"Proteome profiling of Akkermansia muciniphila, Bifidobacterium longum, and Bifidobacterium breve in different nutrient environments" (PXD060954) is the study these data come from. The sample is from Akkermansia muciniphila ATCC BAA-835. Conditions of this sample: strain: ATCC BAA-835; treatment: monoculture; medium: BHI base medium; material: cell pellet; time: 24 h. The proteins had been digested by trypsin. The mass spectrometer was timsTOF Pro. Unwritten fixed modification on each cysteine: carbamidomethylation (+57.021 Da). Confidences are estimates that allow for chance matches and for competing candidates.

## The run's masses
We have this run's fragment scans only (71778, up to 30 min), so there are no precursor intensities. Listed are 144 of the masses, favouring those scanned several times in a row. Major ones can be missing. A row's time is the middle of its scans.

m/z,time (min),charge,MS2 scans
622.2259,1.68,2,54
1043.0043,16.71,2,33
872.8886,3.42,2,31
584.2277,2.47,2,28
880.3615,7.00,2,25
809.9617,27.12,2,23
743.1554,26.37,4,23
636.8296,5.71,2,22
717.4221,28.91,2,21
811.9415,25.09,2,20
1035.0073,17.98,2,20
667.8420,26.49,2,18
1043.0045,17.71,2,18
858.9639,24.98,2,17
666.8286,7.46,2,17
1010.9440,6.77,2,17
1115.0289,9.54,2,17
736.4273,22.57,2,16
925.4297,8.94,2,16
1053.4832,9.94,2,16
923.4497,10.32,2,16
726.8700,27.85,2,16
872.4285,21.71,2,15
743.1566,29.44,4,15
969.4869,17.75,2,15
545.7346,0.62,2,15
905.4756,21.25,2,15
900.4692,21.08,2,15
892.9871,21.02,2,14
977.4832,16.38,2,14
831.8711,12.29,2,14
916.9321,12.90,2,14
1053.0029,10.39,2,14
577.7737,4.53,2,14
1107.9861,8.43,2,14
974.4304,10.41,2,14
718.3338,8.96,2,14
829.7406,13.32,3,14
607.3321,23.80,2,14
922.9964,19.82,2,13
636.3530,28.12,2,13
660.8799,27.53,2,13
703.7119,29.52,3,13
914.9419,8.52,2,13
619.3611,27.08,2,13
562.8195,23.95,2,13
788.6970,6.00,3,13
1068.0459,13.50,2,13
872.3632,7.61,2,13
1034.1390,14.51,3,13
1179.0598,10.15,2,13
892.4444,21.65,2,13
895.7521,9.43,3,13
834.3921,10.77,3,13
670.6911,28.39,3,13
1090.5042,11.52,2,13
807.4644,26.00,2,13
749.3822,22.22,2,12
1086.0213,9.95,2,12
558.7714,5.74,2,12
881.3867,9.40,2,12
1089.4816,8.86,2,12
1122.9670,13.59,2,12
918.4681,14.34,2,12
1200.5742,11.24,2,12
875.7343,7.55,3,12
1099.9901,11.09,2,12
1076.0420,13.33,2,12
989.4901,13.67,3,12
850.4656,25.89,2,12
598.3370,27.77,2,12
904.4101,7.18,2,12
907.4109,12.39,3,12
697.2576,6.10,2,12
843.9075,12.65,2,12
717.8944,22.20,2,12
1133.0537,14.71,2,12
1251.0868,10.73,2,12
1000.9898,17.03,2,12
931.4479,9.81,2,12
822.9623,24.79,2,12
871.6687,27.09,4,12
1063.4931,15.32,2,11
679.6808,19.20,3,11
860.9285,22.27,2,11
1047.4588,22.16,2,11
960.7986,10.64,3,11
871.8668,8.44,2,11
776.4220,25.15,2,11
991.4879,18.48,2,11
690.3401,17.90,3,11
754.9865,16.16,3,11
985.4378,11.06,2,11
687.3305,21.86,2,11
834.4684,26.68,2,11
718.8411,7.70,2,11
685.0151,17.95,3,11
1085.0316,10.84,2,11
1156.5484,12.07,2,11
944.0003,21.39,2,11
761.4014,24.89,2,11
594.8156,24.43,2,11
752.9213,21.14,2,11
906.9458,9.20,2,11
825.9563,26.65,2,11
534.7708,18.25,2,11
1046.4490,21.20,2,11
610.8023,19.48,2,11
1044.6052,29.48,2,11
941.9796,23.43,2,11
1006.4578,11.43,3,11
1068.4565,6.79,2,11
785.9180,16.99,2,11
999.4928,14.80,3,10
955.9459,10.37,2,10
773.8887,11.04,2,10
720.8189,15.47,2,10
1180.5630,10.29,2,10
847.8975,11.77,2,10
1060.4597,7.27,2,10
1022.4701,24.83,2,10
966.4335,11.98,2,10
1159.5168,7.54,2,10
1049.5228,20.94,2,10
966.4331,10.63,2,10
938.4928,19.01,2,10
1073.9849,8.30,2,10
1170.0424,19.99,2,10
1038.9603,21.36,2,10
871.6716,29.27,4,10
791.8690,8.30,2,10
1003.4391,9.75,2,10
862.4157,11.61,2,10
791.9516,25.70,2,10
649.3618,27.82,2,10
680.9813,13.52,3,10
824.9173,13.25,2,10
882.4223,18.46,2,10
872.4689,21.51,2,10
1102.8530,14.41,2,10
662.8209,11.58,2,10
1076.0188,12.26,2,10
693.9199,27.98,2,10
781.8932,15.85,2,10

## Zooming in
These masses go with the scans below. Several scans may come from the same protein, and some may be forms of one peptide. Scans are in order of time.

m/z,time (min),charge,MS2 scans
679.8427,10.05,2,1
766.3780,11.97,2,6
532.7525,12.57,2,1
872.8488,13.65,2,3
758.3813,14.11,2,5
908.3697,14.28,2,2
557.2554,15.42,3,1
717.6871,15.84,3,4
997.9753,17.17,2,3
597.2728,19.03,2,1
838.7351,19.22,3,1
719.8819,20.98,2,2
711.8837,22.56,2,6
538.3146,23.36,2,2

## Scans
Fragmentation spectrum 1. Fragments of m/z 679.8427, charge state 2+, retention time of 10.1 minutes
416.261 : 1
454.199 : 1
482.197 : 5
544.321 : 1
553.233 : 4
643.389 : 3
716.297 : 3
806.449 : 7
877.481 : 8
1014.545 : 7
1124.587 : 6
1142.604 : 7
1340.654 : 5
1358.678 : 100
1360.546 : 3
Fragment ions:
416.261 → y3
544.321 → y4
643.389 → y5
806.449 → y6
877.481 → y7
1014.545 → y8
1142.604 → y9
482.197 → b4
553.233 → b5
716.297 → b6
1358.678 → precursor
Peptide: TDQHAYVQQLR
Estimated probability: 0.99
Protein: Glucose-6-phosphate isomerase (pgi, B2UNS2)

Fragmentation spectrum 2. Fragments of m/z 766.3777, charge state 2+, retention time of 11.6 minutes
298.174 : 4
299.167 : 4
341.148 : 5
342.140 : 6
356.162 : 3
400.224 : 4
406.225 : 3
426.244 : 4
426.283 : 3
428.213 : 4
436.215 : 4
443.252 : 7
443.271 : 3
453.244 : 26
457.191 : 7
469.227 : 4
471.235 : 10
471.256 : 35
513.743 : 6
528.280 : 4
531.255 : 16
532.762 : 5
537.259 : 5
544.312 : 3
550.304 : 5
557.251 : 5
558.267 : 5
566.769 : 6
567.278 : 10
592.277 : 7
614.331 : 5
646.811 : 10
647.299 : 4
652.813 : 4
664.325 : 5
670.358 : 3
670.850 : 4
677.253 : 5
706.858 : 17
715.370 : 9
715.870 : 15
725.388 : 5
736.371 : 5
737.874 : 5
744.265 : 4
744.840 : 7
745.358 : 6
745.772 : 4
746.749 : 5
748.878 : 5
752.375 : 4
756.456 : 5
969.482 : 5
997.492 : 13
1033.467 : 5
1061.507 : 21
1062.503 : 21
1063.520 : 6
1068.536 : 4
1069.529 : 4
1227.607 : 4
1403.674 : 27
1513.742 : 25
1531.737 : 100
Fragment ions:
592.277 → y5
1061.507 → y10
531.255 → y10^2
566.769 → y11^2
1403.674 → y14
737.874 → y15^2
299.167 → b4
400.224 → b5
471.256 → b6
1068.536 → b12
670.358 → y7-CH4SO
558.267 → y11-NH3^2
453.244 → b6-H2O
550.304 → b7-H2O
1062.503 → y10 isotope
Peptide: GALGTAPETAAQM(ox)AAR
Estimated probability: 0.90
Protein: Glucose-6-phosphate isomerase (pgi, B2UNS2)

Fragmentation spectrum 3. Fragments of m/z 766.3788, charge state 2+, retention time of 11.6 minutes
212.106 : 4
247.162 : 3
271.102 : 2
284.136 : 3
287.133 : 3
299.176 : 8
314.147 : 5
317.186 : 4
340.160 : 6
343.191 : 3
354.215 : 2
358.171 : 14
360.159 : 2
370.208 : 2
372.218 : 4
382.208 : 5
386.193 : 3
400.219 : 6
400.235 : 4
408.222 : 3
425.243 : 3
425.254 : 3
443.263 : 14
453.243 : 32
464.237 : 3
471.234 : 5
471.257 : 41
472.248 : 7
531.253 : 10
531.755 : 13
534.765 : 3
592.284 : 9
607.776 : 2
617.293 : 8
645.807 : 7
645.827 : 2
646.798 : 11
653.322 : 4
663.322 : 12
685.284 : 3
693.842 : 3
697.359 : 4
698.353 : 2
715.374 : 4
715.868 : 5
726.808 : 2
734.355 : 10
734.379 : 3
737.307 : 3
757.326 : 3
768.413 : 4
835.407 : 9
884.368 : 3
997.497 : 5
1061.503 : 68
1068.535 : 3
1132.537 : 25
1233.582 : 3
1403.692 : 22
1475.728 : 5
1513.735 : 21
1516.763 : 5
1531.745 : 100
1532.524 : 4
Same precursor as scan 2 and at about the same time. The peaks in common include that scan's b4, b5, b6, b12, y5, y10, y10^2 and y14.
Fragment ions:
592.284 → y5
663.322 → y6
734.355 → y7
835.407 → y8
1061.503 → y10
531.253 → y10^2
1132.537 → y11
1233.582 → y12
617.293 → y12^2
645.807 → y13^2
1403.692 → y14
299.176 → b4
400.219 → b5
471.257 → b6
697.359 → b8
1068.535 → b12
997.497 → y10-CH4SO
693.842 → y14-NH3^2
382.208 → b5-H2O
453.243 → b6-H2O
443.263 → a6
734.379 → precursor-CH4SO^2
1531.745 → precursor
531.755 → y10^2 isotope
Peptide: GALGTAPETAAQM(ox)AAR
Estimated probability: 0.99
Protein: Glucose-6-phosphate isomerase (pgi, B2UNS2)

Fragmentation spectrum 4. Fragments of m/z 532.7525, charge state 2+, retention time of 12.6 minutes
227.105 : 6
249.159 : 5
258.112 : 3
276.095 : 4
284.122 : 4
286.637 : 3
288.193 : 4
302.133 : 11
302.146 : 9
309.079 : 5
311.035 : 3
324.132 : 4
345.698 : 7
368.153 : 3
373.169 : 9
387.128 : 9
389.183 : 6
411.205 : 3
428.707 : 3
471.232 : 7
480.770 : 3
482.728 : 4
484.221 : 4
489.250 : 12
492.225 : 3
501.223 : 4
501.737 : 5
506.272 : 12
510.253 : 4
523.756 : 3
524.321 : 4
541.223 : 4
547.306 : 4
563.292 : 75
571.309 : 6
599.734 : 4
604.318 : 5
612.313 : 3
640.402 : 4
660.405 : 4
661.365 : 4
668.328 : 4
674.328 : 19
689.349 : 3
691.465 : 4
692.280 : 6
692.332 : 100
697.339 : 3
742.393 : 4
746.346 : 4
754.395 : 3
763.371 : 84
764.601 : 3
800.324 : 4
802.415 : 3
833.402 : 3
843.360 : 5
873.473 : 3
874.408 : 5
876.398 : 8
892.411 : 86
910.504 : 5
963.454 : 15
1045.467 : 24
Fragment ions:
506.272 → y3
563.292 → y4
692.332 → y5
763.371 → y6
892.411 → y7
963.454 → y8
302.133 → b3
373.169 → b4
489.250 → y3-NH3
674.328 → y5-H2O
746.346 → y6-NH3
874.408 → y7-H2O
284.122 → b3-H2O
541.223 → b6-H2O
276.095 → GW(diox) internal
389.183 → GW(diox)L internal
Peptide: TAEAEGW(diox)LR
Estimated probability: 0.85
Protein: Glucose-6-phosphate isomerase (pgi, B2UNS2)

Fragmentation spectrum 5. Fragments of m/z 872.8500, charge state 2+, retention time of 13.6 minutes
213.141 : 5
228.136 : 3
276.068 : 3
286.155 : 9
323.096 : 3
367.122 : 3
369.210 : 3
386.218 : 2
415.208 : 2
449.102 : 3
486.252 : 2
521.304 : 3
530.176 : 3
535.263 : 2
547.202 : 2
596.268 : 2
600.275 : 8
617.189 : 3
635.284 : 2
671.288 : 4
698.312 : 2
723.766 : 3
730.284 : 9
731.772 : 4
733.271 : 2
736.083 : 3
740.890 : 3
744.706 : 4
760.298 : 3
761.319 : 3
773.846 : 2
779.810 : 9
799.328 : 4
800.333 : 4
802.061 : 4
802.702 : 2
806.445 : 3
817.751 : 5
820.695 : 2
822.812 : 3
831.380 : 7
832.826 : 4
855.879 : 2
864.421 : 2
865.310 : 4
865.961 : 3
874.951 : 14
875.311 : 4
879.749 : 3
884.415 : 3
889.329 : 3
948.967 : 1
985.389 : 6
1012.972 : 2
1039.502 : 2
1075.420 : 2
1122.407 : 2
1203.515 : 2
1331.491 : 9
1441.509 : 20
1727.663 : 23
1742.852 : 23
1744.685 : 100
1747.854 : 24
Fragment ions:
799.328 → y6
985.389 → y8
1331.491 → y11
730.284 → y12^2
779.810 → y13^2
286.155 → b2
600.275 → b5
760.298 → b6
1075.420 → b9
386.218 → a3
1744.685 → precursor
Peptide: WVQADCADEDTFCK
Estimated probability: 0.99
Protein: Glucose-6-phosphate isomerase (pgi, B2UNS2)

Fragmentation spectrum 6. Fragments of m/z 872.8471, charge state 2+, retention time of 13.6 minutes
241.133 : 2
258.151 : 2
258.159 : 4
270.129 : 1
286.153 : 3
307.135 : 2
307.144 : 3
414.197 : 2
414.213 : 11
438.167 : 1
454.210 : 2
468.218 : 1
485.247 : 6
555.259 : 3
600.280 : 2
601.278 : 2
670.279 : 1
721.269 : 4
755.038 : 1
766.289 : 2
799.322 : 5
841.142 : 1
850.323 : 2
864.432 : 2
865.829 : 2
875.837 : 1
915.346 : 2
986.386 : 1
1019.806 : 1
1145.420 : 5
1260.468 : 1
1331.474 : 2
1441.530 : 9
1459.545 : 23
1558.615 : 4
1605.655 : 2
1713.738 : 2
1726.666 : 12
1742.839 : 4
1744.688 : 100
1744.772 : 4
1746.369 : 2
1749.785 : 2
The same precursor as scan 5 and at about the same time. The peaks in common include that scan's b2, b5, y6 and y11.
Fragment ions:
307.144 → y2
454.210 → y3
555.259 → y4
670.279 → y5
799.322 → y6
1145.420 → y9
1260.468 → y10
1331.474 → y11
1459.545 → y12
1558.615 → y13
286.153 → b2
414.213 → b3
485.247 → b4
600.280 → b5
1441.530 → y12-H2O
721.269 → y12-H2O^2
468.218 → b4-NH3
258.159 → a2
1744.688 → precursor
414.197 → VQAD internal
Peptide: WVQADCADEDTFCK
Estimated probability: 0.99
Protein: Glucose-6-phosphate isomerase (pgi, B2UNS2)

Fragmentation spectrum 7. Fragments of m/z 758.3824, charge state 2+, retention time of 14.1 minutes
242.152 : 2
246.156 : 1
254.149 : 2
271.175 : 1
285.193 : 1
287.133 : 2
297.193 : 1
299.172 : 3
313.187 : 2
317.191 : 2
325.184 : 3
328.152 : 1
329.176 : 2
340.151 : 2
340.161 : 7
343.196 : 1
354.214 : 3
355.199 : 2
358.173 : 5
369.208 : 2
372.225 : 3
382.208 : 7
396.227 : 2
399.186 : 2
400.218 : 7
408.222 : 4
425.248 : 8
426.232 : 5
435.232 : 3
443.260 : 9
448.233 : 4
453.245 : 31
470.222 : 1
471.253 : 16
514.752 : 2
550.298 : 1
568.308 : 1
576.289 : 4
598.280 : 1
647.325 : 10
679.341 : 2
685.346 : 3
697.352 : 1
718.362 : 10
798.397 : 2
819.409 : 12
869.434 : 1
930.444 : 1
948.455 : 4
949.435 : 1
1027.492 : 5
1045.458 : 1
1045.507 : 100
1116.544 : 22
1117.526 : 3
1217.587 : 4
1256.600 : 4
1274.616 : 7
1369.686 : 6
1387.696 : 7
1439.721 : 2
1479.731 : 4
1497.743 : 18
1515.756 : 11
Relative to scan 2, this peptide measures about 15.99 Da lighter. Recurring here: that scan's b4, b5 and b6. Moved by the same mass: scan 2's y5 to 576.289, y10 to 1045.507, y14 to 1387.696.
Fragment ions:
246.156 → y2
317.191 → y3
448.233 → y4
576.289 → y5
647.325 → y6
718.362 → y7
819.409 → y8
948.455 → y9
1045.507 → y10
1116.544 → y11
1217.587 → y12
1274.616 → y13
1387.696 → y14
242.152 → b3
299.172 → b4
400.218 → b5
471.253 → b6
568.308 → b7
697.352 → b8
798.397 → b9
869.434 → b10
930.444 → y9-H2O
1027.492 → y10-H2O
514.752 → y10-NH3^2
1256.600 → y13-H2O
1369.686 → y14-H2O
685.346 → y14-H2O^2
382.208 → b5-H2O
453.245 → b6-H2O
550.298 → b7-H2O
679.341 → b8-H2O
271.175 → a4
372.225 → a5
443.260 → a6
1515.756 → precursor
343.196 → ALGT internal
399.186 → TAPE internal
470.222 → PETAA internal
598.280 → PETAAQ internal
Peptide: GALGTAPETAAQMAAR
Estimated probability: 0.99
Protein: Glucose-6-phosphate isomerase (pgi, B2UNS2)

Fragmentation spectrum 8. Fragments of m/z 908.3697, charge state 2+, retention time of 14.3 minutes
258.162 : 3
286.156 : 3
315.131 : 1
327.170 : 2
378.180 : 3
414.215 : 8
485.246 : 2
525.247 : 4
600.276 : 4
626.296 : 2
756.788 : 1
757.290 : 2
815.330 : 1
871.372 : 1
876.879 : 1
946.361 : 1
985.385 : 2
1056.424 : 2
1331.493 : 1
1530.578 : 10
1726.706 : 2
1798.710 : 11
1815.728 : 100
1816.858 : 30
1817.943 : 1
Against scan 5, this peptide measures about 71.04 Da heavier. The peaks in common include scan 5's b2 and b5. Shifted by that mass, divided by the ion's charge: scan 5's y8 to 1056.424 (y9 here), y13^2 to 815.330 (y14^2 here).
Fragment ions:
378.180 → y3
525.247 → y4
626.296 → y5
985.385 → y8
1056.424 → y9
1331.493 → y11
1530.578 → y13
815.330 → y14^2
286.156 → b2
414.215 → b3
485.246 → b4
600.276 → b5
946.361 → b8
1726.706 → b14
756.788 → y13-H2O^2
757.290 → y13-NH3^2
258.162 → a2
1815.728 → precursor
315.131 → QAD internal
Peptide: WVQADCADEDTFCKA
Estimated probability: 0.99
Protein: Glucose-6-phosphate isomerase (pgi, B2UNS2)

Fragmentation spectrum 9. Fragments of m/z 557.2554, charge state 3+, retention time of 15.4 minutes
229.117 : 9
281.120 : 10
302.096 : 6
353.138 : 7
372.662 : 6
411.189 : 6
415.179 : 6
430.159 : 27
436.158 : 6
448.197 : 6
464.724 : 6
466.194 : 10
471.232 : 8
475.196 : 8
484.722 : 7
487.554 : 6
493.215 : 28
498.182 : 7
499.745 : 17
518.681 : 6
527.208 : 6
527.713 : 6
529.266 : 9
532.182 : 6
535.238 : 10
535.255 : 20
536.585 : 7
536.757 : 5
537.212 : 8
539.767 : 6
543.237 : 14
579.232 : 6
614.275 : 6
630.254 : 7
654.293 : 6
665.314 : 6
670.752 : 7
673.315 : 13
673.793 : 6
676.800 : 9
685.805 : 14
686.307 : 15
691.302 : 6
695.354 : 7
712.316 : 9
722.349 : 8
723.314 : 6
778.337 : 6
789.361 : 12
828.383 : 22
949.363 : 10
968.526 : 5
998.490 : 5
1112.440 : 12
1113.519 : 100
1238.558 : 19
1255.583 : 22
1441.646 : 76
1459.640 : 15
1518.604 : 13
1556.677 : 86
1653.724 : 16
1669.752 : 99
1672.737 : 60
Fragment ions:
665.314 → y5
828.383 → y6
998.490 → y8
499.745 → y8^2
1255.583 → y10
685.805 → y11^2
1441.646 → y12
1556.677 → y13
229.117 → b2
415.179 → b4
543.237 → b5
1238.558 → y10-NH3
676.800 → y11-H2O^2
712.316 → y12-H2O^2
1669.752 → precursor
302.096 → DAD internal
471.232 → AVYH internal
686.307 → y11^2 isotope
Peptide: LDADQEAVYHCLVH
Estimated probability: 0.99
Protein: Glucose-6-phosphate isomerase (pgi, B2UNS2)

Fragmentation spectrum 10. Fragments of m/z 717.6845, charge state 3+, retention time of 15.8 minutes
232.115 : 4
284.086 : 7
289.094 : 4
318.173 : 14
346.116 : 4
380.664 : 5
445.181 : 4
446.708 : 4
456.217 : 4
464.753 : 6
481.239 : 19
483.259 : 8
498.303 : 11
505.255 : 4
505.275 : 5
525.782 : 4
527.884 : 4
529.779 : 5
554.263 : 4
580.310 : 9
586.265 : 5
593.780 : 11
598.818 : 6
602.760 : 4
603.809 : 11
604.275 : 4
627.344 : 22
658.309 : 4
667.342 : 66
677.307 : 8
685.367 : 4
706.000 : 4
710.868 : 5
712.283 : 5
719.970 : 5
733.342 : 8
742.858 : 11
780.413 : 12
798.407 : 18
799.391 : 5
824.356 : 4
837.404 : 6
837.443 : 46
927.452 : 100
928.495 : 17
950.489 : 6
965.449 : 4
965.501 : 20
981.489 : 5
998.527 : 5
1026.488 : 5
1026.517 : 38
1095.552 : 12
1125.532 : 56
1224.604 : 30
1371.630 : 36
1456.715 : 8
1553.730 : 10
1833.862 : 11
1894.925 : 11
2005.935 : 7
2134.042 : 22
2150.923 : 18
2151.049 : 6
Fragment ions:
318.173 → y3
481.239 → y4
580.310 → y5
667.342 → y6
837.443 → y8
965.501 → y9
483.259 → y9^2
1125.532 → y10
1224.604 → y11
498.303 → b4
627.344 → b5
798.407 → b7
927.452 → b8
1026.517 → b9
593.780 → b10^2
1371.630 → b12
742.858 → b13^2
1833.862 → b16
554.263 → y10-H2O^2
505.255 → b9-NH3^2
677.307 → b12-H2O^2
1553.730 → b14-H2O
998.527 → a9
2151.049 → precursor
289.094 → CQ internal
346.116 → CQG internal
445.181 → VCQG internal
Peptide: RLDLEGNEVCQGISVYGNK
Estimated probability: 0.99
Protein: Glucose-6-phosphate isomerase (pgi, B2UNS2)

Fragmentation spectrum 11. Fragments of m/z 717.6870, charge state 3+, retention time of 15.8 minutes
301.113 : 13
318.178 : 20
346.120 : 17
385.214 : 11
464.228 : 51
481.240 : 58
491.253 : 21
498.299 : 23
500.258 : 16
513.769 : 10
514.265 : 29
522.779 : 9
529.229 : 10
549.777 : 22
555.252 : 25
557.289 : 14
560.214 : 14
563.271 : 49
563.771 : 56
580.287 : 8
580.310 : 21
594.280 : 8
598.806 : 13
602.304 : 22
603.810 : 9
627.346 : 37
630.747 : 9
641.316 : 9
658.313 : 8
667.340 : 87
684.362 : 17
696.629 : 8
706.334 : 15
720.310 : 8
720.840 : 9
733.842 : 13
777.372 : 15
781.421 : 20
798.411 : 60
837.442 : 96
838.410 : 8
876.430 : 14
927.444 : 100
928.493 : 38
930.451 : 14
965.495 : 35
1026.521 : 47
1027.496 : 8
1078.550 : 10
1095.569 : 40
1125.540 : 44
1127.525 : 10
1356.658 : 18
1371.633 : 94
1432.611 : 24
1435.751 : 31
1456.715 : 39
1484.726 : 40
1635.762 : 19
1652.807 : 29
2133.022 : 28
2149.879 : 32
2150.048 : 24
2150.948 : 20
Same precursor as scan 10 and at about the same time. Recurring here: scan 10's b12, y3, y4, y5, y6, y8, y9 and y10.
Fragment ions:
318.178 → y3
481.240 → y4
580.310 → y5
667.340 → y6
837.442 → y8
965.495 → y9
1125.540 → y10
563.271 → y10^2
385.214 → b3
498.299 → b4
627.346 → b5
684.362 → b6
798.411 → b7
927.444 → b8
464.228 → b8^2
1026.521 → b9
513.769 → b9^2
1371.633 → b12
1484.726 → b13
603.810 → y11-H2O^2
1635.762 → y15-H2O
733.842 → b13-H2O^2
777.372 → b14-H2O^2
1652.807 → b15-H2O
1456.715 → a13
301.113 → EGN internal
346.120 → CQG internal
563.771 → y10^2 isotope
Peptide: RLDLEGNEVCQGISVYGNK
Estimated probability: 0.99
Protein: Glucose-6-phosphate isomerase (pgi, B2UNS2)

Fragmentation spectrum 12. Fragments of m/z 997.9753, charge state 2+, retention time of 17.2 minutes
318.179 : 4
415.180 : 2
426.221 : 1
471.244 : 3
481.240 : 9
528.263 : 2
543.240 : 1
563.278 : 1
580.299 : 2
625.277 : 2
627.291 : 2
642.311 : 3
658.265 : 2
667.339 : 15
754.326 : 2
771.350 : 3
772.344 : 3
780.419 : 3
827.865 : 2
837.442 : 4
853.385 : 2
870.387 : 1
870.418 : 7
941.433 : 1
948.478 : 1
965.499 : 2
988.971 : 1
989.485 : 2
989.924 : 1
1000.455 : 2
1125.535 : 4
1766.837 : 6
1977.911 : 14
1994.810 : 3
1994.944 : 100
Against scan 10, the neutral mass is about 156.10 Da lighter. The peaks in common include scan 10's y3, y4, y5, y6, y8, y9 and y10. Moved by the same mass: that scan's b5 to 471.244 (b4 here), b7 to 642.311 (b6 here), b8 to 771.350 (b7 here), b9 to 870.418 (b8 here).
Fragment ions:
318.179 → y3
481.240 → y4
580.299 → y5
667.339 → y6
780.419 → y7
837.442 → y8
965.499 → y9
1125.535 → y10
563.278 → y10^2
1766.837 → y16
941.433 → y17^2
471.244 → b4
528.263 → b5
642.311 → b6
771.350 → b7
870.418 → b8
948.478 → y9-NH3
625.277 → b6-NH3
754.326 → b7-NH3
853.385 → b8-NH3
988.971 → precursor-H2O^2
1994.944 → precursor
415.180 → DLEG internal
Peptide: LDLEGNEVCQGISVYGNK
Estimated probability: 0.99
Protein: Glucose-6-phosphate isomerase (pgi, B2UNS2)

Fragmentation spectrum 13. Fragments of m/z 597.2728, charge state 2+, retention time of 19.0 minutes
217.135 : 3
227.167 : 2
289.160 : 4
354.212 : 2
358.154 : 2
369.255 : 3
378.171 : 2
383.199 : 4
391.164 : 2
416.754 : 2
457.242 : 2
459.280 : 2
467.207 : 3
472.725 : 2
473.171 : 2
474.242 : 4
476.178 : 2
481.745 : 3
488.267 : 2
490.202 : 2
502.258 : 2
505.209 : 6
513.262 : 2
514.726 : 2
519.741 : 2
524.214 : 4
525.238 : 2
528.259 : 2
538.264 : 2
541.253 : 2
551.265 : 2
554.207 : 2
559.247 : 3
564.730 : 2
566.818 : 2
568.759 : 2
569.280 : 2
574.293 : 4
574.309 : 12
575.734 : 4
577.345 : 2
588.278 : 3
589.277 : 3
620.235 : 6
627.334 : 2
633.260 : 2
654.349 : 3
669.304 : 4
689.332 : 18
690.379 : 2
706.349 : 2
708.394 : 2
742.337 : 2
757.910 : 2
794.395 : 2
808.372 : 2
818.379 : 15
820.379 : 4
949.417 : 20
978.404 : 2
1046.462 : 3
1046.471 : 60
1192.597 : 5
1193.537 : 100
Fragment ions:
289.160 → y3
574.309 → y5
689.332 → y6
818.379 → y7
949.417 → y8
1046.471 → y9
505.209 → b4
620.235 → b5
514.726 → y9-H2O^2
358.154 → b3-H2O
217.135 → a2
1193.537 → precursor
473.171 → PMED internal
Peptide: FPMEDWVGGR
Estimated probability: 0.99
Protein: Glucose-6-phosphate isomerase (pgi, B2UNS2)

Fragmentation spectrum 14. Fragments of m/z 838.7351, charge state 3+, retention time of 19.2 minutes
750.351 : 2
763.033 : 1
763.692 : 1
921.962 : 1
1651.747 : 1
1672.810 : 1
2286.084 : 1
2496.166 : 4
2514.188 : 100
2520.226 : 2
Relative to scan 9, the neutral mass is about 844.44 Da heavier. Shifted by that mass, divided by the ion's charge: that scan's y6 to 1672.810 (y15 here), y8^2 to 921.962 (y17^2 here), y12 to 2286.084 (y21 here).
Fragment ions:
1672.810 → y15
921.962 → y17^2
2286.084 → y21
1651.747 → b14
2514.188 → precursor
Peptide: LDADQEAVYHCLVHIASGDSSVK
Estimated probability: 0.60
Protein: Glucose-6-phosphate isomerase (pgi, B2UNS2), if the peptide is right

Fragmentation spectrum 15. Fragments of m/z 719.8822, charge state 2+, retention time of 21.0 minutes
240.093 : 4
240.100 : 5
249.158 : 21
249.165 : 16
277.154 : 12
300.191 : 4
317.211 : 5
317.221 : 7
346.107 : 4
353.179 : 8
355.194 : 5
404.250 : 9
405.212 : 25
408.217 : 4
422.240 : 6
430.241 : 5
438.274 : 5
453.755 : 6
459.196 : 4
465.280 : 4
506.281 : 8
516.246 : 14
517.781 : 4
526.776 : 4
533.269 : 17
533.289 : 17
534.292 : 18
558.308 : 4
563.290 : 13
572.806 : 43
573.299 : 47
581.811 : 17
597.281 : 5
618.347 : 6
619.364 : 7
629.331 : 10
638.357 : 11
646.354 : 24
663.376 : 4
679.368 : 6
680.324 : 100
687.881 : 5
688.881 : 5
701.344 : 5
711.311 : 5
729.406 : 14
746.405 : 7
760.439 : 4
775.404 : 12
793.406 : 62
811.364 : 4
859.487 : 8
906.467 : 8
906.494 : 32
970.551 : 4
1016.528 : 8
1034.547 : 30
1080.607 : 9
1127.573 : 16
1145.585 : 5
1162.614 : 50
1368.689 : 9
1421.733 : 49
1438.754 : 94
Fragment ions:
317.221 → y3
404.250 → y4
533.289 → y5
680.324 → y6
793.406 → y7
906.494 → y8
453.755 → y8^2
1034.547 → y9
517.781 → y9^2
1162.614 → y10
581.811 → y10^2
638.357 → y11^2
277.154 → b2
405.212 → b3
533.269 → b4
646.354 → b5
906.467 → b7
300.191 → y3-NH3
775.404 → y7-H2O
970.551 → y9-CH4SO
1016.528 → y9-H2O
1145.585 → y10-NH3
572.806 → y10-H2O^2
573.299 → y10-NH3^2
516.246 → b4-NH3
629.331 → b5-NH3
249.158 → a2
687.881 → precursor-CH4SO^2
1438.754 → precursor
Peptide: YLQQLIM(ox)ESLGK
Estimated probability: 0.99
Protein: Glucose-6-phosphate isomerase (pgi, B2UNS2)

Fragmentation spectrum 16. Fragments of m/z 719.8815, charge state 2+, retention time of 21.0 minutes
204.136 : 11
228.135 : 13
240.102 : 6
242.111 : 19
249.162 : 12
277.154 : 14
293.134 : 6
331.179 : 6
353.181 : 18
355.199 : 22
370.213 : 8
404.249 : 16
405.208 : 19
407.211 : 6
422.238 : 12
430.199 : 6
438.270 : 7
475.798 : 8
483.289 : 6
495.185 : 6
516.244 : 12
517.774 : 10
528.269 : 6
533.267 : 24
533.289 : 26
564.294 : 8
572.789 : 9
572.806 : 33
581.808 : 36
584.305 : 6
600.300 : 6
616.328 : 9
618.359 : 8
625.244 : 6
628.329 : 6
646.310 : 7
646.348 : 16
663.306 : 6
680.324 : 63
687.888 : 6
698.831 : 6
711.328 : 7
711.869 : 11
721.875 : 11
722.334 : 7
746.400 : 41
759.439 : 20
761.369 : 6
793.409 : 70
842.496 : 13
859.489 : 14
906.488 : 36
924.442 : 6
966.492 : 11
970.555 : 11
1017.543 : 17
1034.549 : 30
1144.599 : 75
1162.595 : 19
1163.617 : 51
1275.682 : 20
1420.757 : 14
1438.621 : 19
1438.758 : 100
The same precursor as scan 15 and at about the same time. Shared peaks include scan 15's y4, y5, y6, y7, y9, y9^2, y10 and y10^2.
Fragment ions:
204.136 → y2
404.249 → y4
533.289 → y5
680.324 → y6
793.409 → y7
1034.549 → y9
517.774 → y9^2
1162.595 → y10
581.808 → y10^2
1275.682 → y11
277.154 → b2
405.208 → b3
533.267 → b4
646.348 → b5
759.439 → b6
906.488 → b7
616.328 → y6-CH4SO
663.306 → y6-NH3
842.496 → y8-CH4SO
970.555 → y9-CH4SO
1017.543 → y9-NH3
1144.599 → y10-H2O
572.806 → y10-H2O^2
516.244 → b4-NH3
628.329 → b5-H2O
249.162 → a2
618.359 → a5
1438.758 → precursor
483.289 → LQQL internal
Peptide: YLQQLIM(ox)ESLGK
Estimated probability: 0.99
Protein: Glucose-6-phosphate isomerase (pgi, B2UNS2)

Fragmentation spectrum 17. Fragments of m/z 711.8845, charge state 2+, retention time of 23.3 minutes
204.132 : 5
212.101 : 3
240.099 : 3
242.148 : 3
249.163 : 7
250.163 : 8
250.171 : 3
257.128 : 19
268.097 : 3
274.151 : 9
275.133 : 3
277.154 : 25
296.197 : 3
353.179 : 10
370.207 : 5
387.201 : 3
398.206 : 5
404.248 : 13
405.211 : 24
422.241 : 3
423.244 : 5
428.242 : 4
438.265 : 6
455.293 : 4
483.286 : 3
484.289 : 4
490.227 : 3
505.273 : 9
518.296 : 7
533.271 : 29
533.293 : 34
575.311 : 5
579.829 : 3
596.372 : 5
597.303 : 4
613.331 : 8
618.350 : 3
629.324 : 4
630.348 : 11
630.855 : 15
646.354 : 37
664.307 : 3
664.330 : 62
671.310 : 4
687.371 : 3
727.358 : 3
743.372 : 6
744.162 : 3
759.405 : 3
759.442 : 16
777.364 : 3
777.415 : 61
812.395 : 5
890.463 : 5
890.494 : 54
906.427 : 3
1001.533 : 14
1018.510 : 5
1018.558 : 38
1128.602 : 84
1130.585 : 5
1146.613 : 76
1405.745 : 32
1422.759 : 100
Compared with scan 16, this peptide measures about 15.99 Da lighter. Shared peaks include scan 16's b2, b3, b4, b5, b6, y2, y4 and y5. Shifted by that mass: that scan's b7 to 890.494, y6 to 664.330, y7 to 777.415, y9 to 1018.558, y10 to 1146.613.
Fragment ions:
204.132 → y2
404.248 → y4
533.293 → y5
664.330 → y6
777.415 → y7
1018.558 → y9
1146.613 → y10
630.348 → y11^2
277.154 → b2
405.211 → b3
533.271 → b4
646.354 → b5
759.442 → b6
890.494 → b7
759.405 → y7-H2O
1001.533 → y9-NH3
1128.602 → y10-H2O
387.201 → b3-H2O
629.324 → b5-NH3
249.163 → a2
505.273 → a4
1422.759 → precursor
242.148 → LQ internal
370.207 → LQQ internal
630.855 → y11^2 isotope
Peptide: YLQQLIMESLGK
Estimated probability: 0.99
Protein: Glucose-6-phosphate isomerase (pgi, B2UNS2)

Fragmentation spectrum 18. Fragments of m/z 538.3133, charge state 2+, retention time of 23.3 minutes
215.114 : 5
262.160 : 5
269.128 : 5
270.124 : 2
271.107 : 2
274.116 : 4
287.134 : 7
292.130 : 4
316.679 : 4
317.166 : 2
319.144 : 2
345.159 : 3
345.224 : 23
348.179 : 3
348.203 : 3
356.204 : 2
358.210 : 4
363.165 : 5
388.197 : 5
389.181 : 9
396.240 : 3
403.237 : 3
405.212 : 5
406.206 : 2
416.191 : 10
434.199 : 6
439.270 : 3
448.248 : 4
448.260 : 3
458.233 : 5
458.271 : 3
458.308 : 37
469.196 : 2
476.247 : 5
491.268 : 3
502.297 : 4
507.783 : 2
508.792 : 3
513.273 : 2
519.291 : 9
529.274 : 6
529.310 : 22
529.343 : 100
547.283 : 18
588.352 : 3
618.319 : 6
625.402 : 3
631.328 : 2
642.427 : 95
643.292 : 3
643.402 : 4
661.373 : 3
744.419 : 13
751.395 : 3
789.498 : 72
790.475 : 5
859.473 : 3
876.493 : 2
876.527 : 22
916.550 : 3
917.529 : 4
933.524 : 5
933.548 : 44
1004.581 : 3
Fragment ions:
345.224 → y3
458.308 → y4
529.343 → y5
642.427 → y6
789.498 → y7
876.527 → y8
933.548 → y9
1004.581 → y10
287.134 → b4
434.199 → b5
547.283 → b6
618.319 → b7
215.114 → y2-NH3
625.402 → y6-NH3
458.271 → y9-H2O^2
269.128 → b4-H2O
416.191 → b5-H2O
529.274 → b6-H2O
406.206 → a5
519.291 → a6
529.310 → precursor-H2O^2
274.116 → GSF-H2O internal
292.130 → GSF internal
363.165 → AGSF internal
405.212 → GSFL internal
Peptide: AAGSFLALLGR
Estimated probability: 0.99
Protein: Glucose-6-phosphate isomerase (pgi, B2UNS2)

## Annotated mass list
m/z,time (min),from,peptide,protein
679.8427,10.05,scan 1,TDQHAYVQQLR,pgi
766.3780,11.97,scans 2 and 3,GALGTAPETAAQM(ox)AAR,pgi
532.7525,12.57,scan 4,TAEAEGW(diox)LR,pgi
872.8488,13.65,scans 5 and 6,WVQADCADEDTFCK,pgi
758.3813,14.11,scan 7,GALGTAPETAAQMAAR,pgi
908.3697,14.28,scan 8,WVQADCADEDTFCKA,pgi
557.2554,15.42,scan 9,LDADQEAVYHCLVH,pgi
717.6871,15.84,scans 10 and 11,RLDLEGNEVCQGISVYGNK,pgi
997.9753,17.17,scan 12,LDLEGNEVCQGISVYGNK,pgi
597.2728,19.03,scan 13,FPMEDWVGGR,pgi
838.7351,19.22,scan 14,LDADQEAVYHCLVHIASGDSSVK (uncertain),"pgi, if the peptide is right"
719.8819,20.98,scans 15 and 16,YLQQLIM(ox)ESLGK,pgi
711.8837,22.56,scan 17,YLQQLIMESLGK,pgi
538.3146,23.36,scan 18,AAGSFLALLGR,pgi

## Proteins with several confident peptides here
- Scans 1, 2, 3, 4, 5, 6, 7, 8, 9, 10, 11, 12, 13, 15, 16, 17 and 18: 11 peptides of Glucose-6-phosphate isomerase (pgi, B2UNS2). These scans cover residues 212-220, 222-231, 308-338, 341-351, 449-459, 462-491 and 501-515 of its 515 residues. Scan 14 may belong here too.